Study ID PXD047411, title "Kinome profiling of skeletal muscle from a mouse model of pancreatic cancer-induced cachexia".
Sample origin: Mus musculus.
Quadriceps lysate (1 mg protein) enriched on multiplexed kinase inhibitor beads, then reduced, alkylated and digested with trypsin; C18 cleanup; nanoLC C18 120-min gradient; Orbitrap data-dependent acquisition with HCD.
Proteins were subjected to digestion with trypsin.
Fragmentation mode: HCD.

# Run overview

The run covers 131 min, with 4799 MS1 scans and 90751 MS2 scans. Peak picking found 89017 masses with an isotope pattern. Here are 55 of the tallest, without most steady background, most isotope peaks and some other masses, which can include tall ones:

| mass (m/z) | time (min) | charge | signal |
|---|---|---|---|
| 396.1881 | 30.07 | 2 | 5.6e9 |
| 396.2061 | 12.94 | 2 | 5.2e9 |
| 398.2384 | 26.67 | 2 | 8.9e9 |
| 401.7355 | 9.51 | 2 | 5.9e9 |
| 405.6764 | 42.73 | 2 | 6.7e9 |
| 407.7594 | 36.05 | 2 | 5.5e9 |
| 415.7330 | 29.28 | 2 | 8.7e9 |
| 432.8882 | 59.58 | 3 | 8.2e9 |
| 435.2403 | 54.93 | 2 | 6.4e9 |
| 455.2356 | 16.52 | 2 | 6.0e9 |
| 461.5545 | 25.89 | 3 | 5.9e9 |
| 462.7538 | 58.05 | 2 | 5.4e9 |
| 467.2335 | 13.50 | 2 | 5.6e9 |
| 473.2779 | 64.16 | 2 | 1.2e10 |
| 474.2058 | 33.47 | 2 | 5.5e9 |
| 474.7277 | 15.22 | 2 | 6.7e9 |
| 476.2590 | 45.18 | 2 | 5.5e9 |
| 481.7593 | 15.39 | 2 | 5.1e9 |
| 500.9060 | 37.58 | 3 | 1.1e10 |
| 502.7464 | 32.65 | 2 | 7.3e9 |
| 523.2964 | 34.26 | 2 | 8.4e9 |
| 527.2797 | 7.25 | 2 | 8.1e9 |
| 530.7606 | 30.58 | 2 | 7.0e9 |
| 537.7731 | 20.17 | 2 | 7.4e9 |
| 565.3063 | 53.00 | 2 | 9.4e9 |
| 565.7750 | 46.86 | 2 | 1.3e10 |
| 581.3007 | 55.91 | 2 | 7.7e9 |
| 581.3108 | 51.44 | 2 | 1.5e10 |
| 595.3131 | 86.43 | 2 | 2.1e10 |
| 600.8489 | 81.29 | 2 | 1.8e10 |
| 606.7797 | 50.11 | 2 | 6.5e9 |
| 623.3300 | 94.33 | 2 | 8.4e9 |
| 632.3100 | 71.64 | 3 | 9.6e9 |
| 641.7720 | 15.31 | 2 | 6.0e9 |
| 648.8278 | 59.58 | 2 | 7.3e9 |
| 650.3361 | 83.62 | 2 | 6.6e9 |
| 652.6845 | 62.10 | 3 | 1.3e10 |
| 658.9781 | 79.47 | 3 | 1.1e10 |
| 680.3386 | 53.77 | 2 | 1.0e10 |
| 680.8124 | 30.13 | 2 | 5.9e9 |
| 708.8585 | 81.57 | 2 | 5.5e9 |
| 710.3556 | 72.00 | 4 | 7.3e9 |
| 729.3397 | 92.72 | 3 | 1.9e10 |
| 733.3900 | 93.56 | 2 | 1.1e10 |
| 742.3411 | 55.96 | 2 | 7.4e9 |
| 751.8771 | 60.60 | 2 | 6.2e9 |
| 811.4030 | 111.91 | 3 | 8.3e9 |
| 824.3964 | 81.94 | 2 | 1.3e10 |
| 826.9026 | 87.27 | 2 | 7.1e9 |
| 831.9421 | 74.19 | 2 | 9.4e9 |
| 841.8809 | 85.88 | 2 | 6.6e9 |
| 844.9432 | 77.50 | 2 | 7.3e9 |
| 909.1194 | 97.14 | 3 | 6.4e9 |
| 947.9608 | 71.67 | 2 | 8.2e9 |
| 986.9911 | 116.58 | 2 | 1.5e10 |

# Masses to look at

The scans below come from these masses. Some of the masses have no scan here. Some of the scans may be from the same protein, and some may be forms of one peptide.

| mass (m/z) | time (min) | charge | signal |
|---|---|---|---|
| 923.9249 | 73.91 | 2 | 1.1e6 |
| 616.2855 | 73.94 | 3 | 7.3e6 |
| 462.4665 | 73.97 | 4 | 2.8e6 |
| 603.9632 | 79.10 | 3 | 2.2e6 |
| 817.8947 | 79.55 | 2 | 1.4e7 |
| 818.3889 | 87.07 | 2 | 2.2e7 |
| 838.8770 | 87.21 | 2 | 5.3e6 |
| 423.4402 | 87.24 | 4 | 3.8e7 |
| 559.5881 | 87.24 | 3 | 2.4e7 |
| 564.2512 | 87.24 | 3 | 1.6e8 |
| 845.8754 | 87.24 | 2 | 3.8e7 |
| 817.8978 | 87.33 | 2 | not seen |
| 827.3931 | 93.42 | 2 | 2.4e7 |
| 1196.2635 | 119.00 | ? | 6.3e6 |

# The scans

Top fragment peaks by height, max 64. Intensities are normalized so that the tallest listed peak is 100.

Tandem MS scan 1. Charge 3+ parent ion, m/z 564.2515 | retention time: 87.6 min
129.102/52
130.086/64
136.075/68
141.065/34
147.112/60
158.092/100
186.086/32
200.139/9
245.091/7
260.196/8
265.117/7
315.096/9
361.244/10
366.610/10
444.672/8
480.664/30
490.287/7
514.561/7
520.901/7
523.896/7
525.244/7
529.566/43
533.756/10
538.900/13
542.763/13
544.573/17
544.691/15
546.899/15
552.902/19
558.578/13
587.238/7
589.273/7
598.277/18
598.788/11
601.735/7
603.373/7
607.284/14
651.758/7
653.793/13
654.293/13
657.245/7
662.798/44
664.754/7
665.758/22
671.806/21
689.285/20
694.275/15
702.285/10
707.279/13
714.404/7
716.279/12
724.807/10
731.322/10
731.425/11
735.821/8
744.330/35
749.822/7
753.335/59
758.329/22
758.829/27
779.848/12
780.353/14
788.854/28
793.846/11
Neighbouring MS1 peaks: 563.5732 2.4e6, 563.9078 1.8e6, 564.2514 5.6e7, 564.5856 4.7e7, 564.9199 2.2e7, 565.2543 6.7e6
Peak annotations: y1 = 147.112; y2 = 260.196; y3 = 361.244; y4 = 490.287; y5 = 603.373; y6 = 731.425; y9²⁺ = 542.763; y10²⁺ = 607.284; y11²⁺ = 671.806; y12²⁺ = 753.335; y13²⁺ = 788.854; b2 = 186.086; b6 = 694.275; y1-H2O = 129.102; y1-NH3 = 130.086; y6-NH3 = 714.404; y9-H2O²⁺ = 533.756; y10-H2O²⁺ = 598.277; y11-H2O²⁺ = 662.798; y12-H2O²⁺ = 744.330; y13-H2O²⁺ = 779.848; y13-NH3²⁺ = 780.353; a2 = 158.092; precursor-NH3³⁺ = 558.578; Imm-Y = 136.075
Likeliest peptide: NAYEESLDQLETLK, carrying a calcium ion in place of two protons (+37.947 Da) at an undetermined site
Estimated probability: 90%

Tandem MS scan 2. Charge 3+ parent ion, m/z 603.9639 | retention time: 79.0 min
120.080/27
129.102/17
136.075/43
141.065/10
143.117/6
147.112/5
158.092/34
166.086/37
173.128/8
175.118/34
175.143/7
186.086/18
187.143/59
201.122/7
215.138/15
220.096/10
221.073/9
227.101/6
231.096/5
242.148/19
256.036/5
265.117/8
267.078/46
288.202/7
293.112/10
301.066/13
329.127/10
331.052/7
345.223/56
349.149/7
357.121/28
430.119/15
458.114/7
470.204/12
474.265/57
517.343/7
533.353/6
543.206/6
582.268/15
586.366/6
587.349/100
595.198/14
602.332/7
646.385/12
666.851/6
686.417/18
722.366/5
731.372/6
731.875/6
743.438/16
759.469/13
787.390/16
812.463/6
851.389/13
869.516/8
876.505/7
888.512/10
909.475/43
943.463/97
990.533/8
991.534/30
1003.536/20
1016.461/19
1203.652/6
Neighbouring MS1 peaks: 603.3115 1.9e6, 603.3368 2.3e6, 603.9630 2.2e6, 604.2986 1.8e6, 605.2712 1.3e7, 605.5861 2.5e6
Relative to scan 1, the neutral mass is about 119.14 Da heavier. The peaks in common include that scan's b2. Moved by the same mass, divided by the ion's charge: that scan's y9²⁺ to 602.332 (y10²⁺ here), y10²⁺ to 666.851 (y11²⁺ here), y11²⁺ to 731.372 (y12²⁺ here).
Peak annotations: y1 = 175.118; y4 = 517.343; y5 = 646.385; y6 = 759.469; y7 = 888.512; y8 = 1003.536; y10 = 1203.652; y10²⁺ = 602.332; y11²⁺ = 666.851; y12²⁺ = 731.372; b2 = 186.086; b3 = 349.149; y12-H2O²⁺ = 722.366; a2 = 158.092; Imm-Y = 136.075; y12²⁺ 13C = 731.875
Likeliest peptide: NAYEESLDQ[Deamidated]LETLKR
Estimated probability: 98%

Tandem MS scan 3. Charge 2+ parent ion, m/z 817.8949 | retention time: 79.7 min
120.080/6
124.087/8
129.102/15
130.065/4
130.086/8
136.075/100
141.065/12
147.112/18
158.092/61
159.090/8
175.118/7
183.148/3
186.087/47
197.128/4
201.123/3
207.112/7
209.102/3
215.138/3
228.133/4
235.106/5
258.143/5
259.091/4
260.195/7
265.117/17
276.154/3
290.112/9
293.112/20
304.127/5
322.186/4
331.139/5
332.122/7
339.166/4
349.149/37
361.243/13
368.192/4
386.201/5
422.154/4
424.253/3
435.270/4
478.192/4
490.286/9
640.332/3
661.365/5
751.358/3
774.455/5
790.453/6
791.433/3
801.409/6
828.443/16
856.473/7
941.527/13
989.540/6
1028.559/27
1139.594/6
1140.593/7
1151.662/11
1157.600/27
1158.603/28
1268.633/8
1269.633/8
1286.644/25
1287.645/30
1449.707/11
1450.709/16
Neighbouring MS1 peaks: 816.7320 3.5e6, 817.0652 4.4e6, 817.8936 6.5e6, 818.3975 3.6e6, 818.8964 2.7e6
Relative to scan 1, this peptide measures about 55.96 Da lighter. The peaks in common include scan 1's b2, y1, y2, y3 and y4.
Peak annotations: y1 = 147.112; y2 = 260.195; y3 = 361.243; y4 = 490.286; y7 = 828.443; y8 = 941.527; y9 = 1028.559; y10 = 1157.600; y11 = 1286.644; y12 = 1449.707; b2 = 186.087; b3 = 349.149; b4 = 478.192; y1-H2O = 129.102; y1-NH3 = 130.086; y10-H2O = 1139.594; y11-H2O = 1268.633; b3-H2O = 331.139; b3-NH3 = 332.122; a2 = 158.092; TL-H2O internal = 197.128; SL internal = 201.123; AY-CO internal = 207.112; TL internal = 215.138; AY internal = 235.106; EE internal = 259.091; YE-CO internal = 265.117; YE internal = 293.112; LD[Dehydrated]Q internal = 339.166; YEE internal = 422.154; Imm-Y = 136.075; y10-H2O 13C = 1140.593; y10 13C = 1158.603; y11-H2O 13C = 1269.633; y11 13C = 1287.645; y12 13C = 1450.709
Likeliest peptide: NAYEESLD[Dehydrated]QLETLK
Estimated probability: 85%

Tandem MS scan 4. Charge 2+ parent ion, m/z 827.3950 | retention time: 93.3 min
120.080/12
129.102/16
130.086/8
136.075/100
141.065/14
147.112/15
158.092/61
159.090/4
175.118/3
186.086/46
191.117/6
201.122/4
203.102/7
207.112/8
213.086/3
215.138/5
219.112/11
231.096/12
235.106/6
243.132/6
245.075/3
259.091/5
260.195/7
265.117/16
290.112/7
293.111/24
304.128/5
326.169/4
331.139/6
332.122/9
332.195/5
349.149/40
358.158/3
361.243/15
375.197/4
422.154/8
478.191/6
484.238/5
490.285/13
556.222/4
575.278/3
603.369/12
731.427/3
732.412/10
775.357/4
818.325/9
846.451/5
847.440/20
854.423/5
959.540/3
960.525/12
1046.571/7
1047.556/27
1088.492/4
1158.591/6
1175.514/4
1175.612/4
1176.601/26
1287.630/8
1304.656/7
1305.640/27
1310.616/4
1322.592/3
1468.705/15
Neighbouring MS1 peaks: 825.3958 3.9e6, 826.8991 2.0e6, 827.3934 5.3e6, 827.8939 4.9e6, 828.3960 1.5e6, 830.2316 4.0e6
Against scan 2, the neutral mass is about 156.09 Da lighter. Recurring here: that scan's b2 and b3. Moved by the same mass: scan 2's y4 to 361.243 (y3 here), y5 to 490.285 (y4 here), y6 to 603.369 (y5 here), y7 to 732.412 (y6 here), y8 to 847.440 (y7 here).
Peak annotations: y1 = 147.112; y2 = 260.195; y3 = 361.243; y4 = 490.285; y5 = 603.369; y6 = 732.412; y7 = 847.440; y8 = 960.525; y9 = 1047.556; y10 = 1176.601; y11 = 1305.640; y12 = 1468.705; b2 = 186.086; b3 = 349.149; b4 = 478.191; y1-H2O = 129.102; y1-NH3 = 130.086; y10-H2O = 1158.591; y11-H2O = 1287.630; b3-H2O = 331.139; b3-NH3 = 332.122; a2 = 158.092; SL internal = 201.122; ET-CO internal = 203.102; AY-CO internal = 207.112; ET-H2O internal = 213.086; TL internal = 215.138; ET internal = 231.096; AY internal = 235.106; Q[Deamidated]L internal = 243.132; DQ[Deamidated] internal = 245.075; EE internal = 259.091; YE-CO internal = 265.117; YE internal = 293.111; LDQ[Deamidated] internal = 358.158; YEE internal = 422.154; Imm-Y = 136.075
Likeliest peptide: NAYEESLDQ[Deamidated]LETLK
Estimated probability: 98%

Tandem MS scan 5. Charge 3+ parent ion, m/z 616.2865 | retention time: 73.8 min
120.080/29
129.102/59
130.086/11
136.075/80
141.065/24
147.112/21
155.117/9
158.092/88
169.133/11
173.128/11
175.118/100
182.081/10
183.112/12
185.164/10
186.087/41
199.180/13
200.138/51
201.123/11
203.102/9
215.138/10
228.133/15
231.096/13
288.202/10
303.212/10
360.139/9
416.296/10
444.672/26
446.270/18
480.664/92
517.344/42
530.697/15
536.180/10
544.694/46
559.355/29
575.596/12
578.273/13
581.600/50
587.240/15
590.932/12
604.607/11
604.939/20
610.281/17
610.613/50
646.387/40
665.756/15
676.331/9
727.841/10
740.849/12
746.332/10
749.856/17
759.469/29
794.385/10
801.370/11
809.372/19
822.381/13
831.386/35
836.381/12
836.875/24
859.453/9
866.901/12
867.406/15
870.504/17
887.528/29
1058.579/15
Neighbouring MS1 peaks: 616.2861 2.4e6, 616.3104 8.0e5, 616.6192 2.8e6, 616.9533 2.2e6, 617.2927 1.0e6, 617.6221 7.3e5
Compared with scan 1, the neutral mass is about 156.11 Da heavier. Recurring here: that scan's b2. Shifted by that mass: that scan's y1 to 303.212 (y2 here), y2 to 416.296 (y3 here), y3 to 517.344 (y4 here), y4 to 646.387 (y5 here), y5 to 759.469 (y6 here).
Peak annotations: y1 = 175.118; y2 = 303.212; y3 = 416.296; y4 = 517.344; y5 = 646.387; y6 = 759.469; y7 = 887.528; y12²⁺ = 749.856; y13²⁺ = 831.386; y14²⁺ = 866.901; y14³⁺ = 578.273; b2 = 186.087; b14²⁺ = 836.875; y3-NH3²⁺ = 200.138; y7-NH3 = 870.504; y11-H2O²⁺ = 676.331; y12-H2O²⁺ = 740.849; y13-H2O²⁺ = 822.381; a2 = 158.092; precursor-H2O³⁺ = 610.281; precursor-NH3³⁺ = 610.613; SL-CO internal = 173.128; SL-H2O internal = 183.112; SL internal = 201.123; ET-CO internal = 203.102; TL internal = 215.138; ET internal = 231.096; Imm-Y = 136.075; y14²⁺ 13C = 867.406
Likeliest peptide: NAYEESLDQLETLKR with a calcium ion in place of two protons (+37.947 Da) (unlocalised)
Estimated probability: 90%

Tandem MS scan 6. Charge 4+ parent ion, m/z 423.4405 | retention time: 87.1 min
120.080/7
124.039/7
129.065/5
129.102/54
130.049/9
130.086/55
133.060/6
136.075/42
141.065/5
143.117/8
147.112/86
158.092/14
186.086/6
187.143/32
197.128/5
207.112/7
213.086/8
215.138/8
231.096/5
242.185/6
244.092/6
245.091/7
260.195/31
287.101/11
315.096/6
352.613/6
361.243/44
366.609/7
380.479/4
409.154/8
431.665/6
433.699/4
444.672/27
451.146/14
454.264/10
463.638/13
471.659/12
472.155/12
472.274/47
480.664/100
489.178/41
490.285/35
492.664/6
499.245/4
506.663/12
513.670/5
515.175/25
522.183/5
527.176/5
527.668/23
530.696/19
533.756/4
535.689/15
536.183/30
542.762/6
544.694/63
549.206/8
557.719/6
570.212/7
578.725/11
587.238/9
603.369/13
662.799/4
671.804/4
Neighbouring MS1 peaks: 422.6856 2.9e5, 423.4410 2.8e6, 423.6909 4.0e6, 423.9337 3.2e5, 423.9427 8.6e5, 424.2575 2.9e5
The same neutral mass as scan 1, in a different charge state and at about the same time. Shared peaks include scan 1's b2, y1, y2, y3, y4, y5, y9²⁺ and y11²⁺.
Peak annotations: y1 = 147.112; y2 = 260.195; y3 = 361.243; y4 = 490.285; y5 = 603.369; y8²⁺ = 499.245; y9²⁺ = 542.762; y11²⁺ = 671.804; b2 = 186.086; y1-H2O = 129.102; y1-NH3 = 130.086; y2-H2O = 242.185; y4-H2O = 472.274; y7-H2O²⁺ = 433.699; y9-H2O²⁺ = 533.756; y11-H2O²⁺ = 662.799; a2 = 158.092; Imm-Y = 136.075
Likeliest peptide: NAYEESLDQLETLK plus a calcium ion in place of two protons (+37.947 Da), site not determined
Estimated probability: 90%

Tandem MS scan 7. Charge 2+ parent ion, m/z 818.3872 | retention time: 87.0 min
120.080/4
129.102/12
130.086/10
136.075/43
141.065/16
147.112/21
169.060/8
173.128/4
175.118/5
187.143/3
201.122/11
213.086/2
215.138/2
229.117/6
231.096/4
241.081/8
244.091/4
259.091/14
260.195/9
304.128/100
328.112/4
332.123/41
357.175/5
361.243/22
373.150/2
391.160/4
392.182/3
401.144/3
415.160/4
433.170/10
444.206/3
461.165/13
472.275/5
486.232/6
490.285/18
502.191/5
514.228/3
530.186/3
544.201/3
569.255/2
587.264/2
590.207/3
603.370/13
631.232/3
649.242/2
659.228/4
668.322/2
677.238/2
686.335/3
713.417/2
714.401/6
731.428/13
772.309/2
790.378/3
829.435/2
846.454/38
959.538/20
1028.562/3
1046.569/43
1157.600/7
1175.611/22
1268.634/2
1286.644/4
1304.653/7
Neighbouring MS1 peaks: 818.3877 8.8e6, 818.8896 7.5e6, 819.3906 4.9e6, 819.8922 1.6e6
Compared with scan 3, the neutral mass is about 0.98 Da heavier. Recurring here: scan 3's y1, y2, y3 and y4.
Peak annotations: y1 = 147.112; y2 = 260.195; y3 = 361.243; y4 = 490.285; y5 = 603.370; y6 = 731.428; y7 = 846.454; y8 = 959.538; y9 = 1046.569; y10 = 1175.611; y11 = 1304.653; b2 = 169.060; b3 = 332.123; b4 = 461.165; b5 = 590.207; b6 = 677.238; y1-H2O = 129.102; y1-NH3 = 130.086; y4-H2O = 472.275; y6-H2O = 713.417; y6-NH3 = 714.401; y9-H2O = 1028.562; y10-H2O = 1157.600; y11-H2O = 1286.644; b6-H2O = 659.228; b7-H2O = 772.309; a2 = 141.065; a3 = 304.128; a4 = 433.170; a6 = 649.242; SL-CO internal = 173.128; TL-CO internal = 187.143; SL internal = 201.122; ET-H2O internal = 213.086; TL internal = 215.138; LD internal = 229.117; ET internal = 231.096; EE-H2O internal = 241.081; DQ internal = 244.091; EE internal = 259.091; LDQ internal = 357.175; SLDQ internal = 444.206; Imm-Y = 136.075
Likeliest peptide: N[Ammonia-loss]AYEESLDQLETLK
Estimated probability: 75%

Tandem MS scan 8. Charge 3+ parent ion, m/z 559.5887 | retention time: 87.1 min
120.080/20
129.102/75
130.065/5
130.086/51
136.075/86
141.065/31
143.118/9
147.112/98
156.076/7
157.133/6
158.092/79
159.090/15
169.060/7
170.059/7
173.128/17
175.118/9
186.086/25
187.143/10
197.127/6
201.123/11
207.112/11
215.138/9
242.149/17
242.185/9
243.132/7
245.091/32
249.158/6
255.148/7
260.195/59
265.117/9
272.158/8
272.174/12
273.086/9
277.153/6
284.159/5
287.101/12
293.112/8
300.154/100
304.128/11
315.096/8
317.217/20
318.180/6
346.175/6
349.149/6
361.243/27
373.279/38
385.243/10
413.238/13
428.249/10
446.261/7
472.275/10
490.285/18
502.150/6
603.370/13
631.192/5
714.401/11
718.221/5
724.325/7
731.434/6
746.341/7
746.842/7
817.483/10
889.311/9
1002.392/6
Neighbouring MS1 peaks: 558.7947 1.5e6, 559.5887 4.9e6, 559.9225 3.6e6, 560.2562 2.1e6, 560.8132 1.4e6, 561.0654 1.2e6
Compared with scan 1, this peptide measures about 13.99 Da lighter. Recurring here: that scan's b2, y1, y2, y3, y4, y5 and y6. Moved by the same mass, divided by the ion's charge: that scan's y12²⁺ to 746.341.
Peak annotations: y1 = 147.112; y2 = 260.195; y3 = 361.243; y4 = 490.285; y5 = 603.370; y6 = 731.434; y12²⁺ = 746.341; b2 = 186.086; b3 = 349.149; b4 = 502.150; b5 = 631.192; b6 = 718.221; y1-H2O = 129.102; y1-NH3 = 130.086; y2-H2O = 242.185; y4-H2O = 472.275; y6-NH3 = 714.401; b2-NH3 = 169.060; a2 = 158.092; SL-CO internal = 173.128; TL-CO internal = 187.143; TL-H2O internal = 197.127; SL internal = 201.123; TL internal = 215.138; QL internal = 242.149; LE internal = 243.132; Imm-Y = 136.075; y12²⁺ 13C = 746.842
Likeliest peptide: NAYEESLDQLETLK with an aluminium ion in place of three protons (+23.958 Da); the site is not settled
Estimated probability: 90%

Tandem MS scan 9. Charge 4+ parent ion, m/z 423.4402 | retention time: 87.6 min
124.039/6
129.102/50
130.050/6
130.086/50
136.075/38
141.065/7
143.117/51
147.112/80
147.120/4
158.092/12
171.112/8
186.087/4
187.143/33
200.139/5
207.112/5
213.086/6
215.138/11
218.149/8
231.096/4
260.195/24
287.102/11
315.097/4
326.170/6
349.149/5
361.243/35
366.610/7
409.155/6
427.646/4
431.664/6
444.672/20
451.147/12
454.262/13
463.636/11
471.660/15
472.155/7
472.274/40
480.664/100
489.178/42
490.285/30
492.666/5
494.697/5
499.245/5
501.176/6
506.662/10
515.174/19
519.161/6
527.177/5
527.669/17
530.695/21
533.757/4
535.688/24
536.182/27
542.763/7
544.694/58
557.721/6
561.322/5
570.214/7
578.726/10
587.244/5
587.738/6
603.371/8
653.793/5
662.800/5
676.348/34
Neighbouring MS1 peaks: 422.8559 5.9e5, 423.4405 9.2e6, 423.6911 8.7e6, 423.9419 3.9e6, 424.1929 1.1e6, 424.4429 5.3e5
The same neutral mass as scan 1, at another charge and at about the same time. A modification may sit on another residue here, which would move the fragments between the two sites. Shared peaks include that scan's b2, y1, y2, y3, y4, y5 and y9²⁺.
Peak annotations: y1 = 147.112; y2 = 260.195; y3 = 361.243; y4 = 490.285; y5 = 603.371; y8²⁺ = 499.245; y9²⁺ = 542.763; b2 = 186.087; b3 = 349.149; y1-H2O = 129.102; y1-NH3 = 130.086; y4-H2O = 472.274; y9-H2O²⁺ = 533.757; y11-H2O²⁺ = 662.800; a2 = 158.092; Imm-Y = 136.075
Likeliest peptide: NAYEESLDQLETLK with a potassium ion in place of a proton (+37.956 Da) (unlocalised)
Estimated probability: 90%

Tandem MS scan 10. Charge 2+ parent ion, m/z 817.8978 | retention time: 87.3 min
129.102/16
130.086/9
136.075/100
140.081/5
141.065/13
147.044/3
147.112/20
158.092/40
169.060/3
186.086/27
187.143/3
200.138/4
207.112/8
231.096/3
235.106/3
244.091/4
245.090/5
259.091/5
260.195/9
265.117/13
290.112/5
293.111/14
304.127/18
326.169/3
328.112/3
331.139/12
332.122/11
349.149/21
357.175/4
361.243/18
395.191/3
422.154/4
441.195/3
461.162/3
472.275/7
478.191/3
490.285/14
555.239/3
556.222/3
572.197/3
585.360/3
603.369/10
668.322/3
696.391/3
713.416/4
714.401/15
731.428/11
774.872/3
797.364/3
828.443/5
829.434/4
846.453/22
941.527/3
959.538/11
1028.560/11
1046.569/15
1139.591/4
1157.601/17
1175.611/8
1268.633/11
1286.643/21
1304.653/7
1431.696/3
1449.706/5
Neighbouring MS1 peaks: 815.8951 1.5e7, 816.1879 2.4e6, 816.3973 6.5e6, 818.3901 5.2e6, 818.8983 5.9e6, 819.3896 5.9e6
The same precursor as scan 3, but 8 min later. A modification may sit on another residue here, which would move the fragments between the two sites. Recurring here: scan 3's b4, y1, y2, y3, y4, y10, y11 and y12.
Peak annotations: y1 = 147.112; y2 = 260.195; y3 = 361.243; y4 = 490.285; y5 = 603.369; y6 = 731.428; y7 = 846.453; y8 = 959.538; y9 = 1046.569; y10 = 1157.601; y11 = 1286.643; y12 = 1449.706; b2 = 186.086; b3 = 349.149; b4 = 478.191; y1-H2O = 129.102; y1-NH3 = 130.086; y4-H2O = 472.275; y5-H2O = 585.360; y6-H2O = 713.416; y6-NH3 = 714.401; y7-H2O = 828.443; y7-NH3 = 829.434; y8-H2O = 941.527; y9-H2O = 1028.560; y10-H2O = 1139.591; y11-H2O = 1268.633; y12-H2O = 1431.696; b2-NH3 = 169.060; b3-H2O = 331.139; b3-NH3 = 332.122; b4-NH3 = 461.162; b5-NH3 = 572.197; a2 = 158.092; AY-CO internal = 207.112; ET internal = 231.096; AY internal = 235.106; DQ internal = 244.091; YE-CO internal = 265.117; YE internal = 293.111; EE[Dehydrated]S internal = 328.112; LDQ internal = 357.175; EE[Dehydrated]SL internal = 441.195; Imm-Y = 136.075
Likeliest peptide: NAYEE[Dehydrated]SLDQLETLK
Estimated probability: 90%

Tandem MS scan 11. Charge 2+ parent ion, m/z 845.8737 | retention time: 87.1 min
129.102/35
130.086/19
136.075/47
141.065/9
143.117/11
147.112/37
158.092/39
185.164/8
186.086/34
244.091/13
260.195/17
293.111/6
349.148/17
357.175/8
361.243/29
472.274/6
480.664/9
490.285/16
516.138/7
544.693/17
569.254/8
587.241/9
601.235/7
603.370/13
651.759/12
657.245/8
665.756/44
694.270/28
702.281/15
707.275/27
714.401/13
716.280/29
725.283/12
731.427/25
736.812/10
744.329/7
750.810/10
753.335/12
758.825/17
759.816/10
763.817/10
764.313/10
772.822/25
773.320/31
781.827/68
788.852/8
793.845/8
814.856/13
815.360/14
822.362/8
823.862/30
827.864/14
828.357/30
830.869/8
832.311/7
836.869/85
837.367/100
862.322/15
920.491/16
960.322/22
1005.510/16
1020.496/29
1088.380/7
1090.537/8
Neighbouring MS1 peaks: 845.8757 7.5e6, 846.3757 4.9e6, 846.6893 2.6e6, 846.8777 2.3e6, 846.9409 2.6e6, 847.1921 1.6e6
Same neutral mass as scan 6, at another charge and at about the same time. Recurring here: scan 6's b2, y1, y2, y3, y4 and y5.
Peak annotations: y1 = 147.112; y2 = 260.195; y3 = 361.243; y4 = 490.285; y5 = 603.370; y6 = 731.427; y12²⁺ = 753.335; y13²⁺ = 788.852; b2 = 186.086; b3 = 349.148; b6 = 694.270; b8 = 960.322; b9 = 1088.380; y1-H2O = 129.102; y1-NH3 = 130.086; y4-H2O = 472.274; y6-NH3 = 714.401; y12-H2O²⁺ = 744.329; a2 = 158.092; precursor-H2O²⁺ = 836.869; precursor-NH3²⁺ = 837.367; YE internal = 293.111; Imm-Y = 136.075
Likeliest peptide: NAYEESLDQLETLK, carrying a calcium ion in place of two protons (+37.947 Da) at an undetermined site
Estimated probability: 90%

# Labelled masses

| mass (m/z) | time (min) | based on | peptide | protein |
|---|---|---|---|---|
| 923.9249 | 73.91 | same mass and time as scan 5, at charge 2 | NAYEESLDQLETLKR plus a calcium ion in place of two protons (+37.947 Da), site not determined | Myh4 (or a close relative) |
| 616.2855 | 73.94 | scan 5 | NAYEESLDQLETLKR plus a calcium ion in place of two protons (+37.947 Da), site not determined | Myh4 (or a close relative) |
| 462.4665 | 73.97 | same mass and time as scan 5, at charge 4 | NAYEESLDQLETLKR + a calcium ion in place of two protons (+37.947 Da) (site open) | Myh4 (or a close relative) |
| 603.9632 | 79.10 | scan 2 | NAYEESLDQ[Deamidated]LETLKR | Myh4 (or a close relative) |
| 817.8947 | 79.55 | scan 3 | NAYEESLD[Dehydrated]QLETLK | Myh4 (or a close relative) |
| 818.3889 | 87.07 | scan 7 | N[Ammonia-loss]AYEESLDQLETLK (uncertain) | Myh4 (or a close relative), if the peptide is right |
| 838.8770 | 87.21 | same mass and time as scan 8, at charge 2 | NAYEESLDQLETLK with an aluminium ion in place of three protons (+23.958 Da); the site is not settled | Myh4 (or a close relative) |
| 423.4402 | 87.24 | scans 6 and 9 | NAYEESLDQLETLK with a potassium ion in place of a proton (+37.956 Da); the site is not settled | Myh4 (or a close relative) |
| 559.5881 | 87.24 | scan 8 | NAYEESLDQLETLK, carrying an aluminium ion in place of three protons (+23.958 Da) at an undetermined site | Myh4 (or a close relative) |
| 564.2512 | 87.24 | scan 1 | NAYEESLDQLETLK, carrying a calcium ion in place of two protons (+37.947 Da) at an undetermined site | Myh4 (or a close relative) |
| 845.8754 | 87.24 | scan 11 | NAYEESLDQLETLK and a calcium ion in place of two protons (+37.947 Da), position not fixed by the fragments | Myh4 (or a close relative) |
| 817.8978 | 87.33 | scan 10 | NAYEE[Dehydrated]SLDQLETLK | Myh4 (or a close relative) |
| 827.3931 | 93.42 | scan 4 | NAYEESLDQ[Deamidated]LETLK | Myh4 (or a close relative) |
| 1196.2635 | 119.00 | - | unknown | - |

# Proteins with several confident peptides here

- Scans 1, 2, 3, 4, 5, 6, 8, 9, 10 and 11: 2 peptides of Myosin-4 (Myh4, Q5SX39). These scans cover residues 1490-1504 of its 1939 residues. Each could also come from a close relative. Scan 7 may belong here too.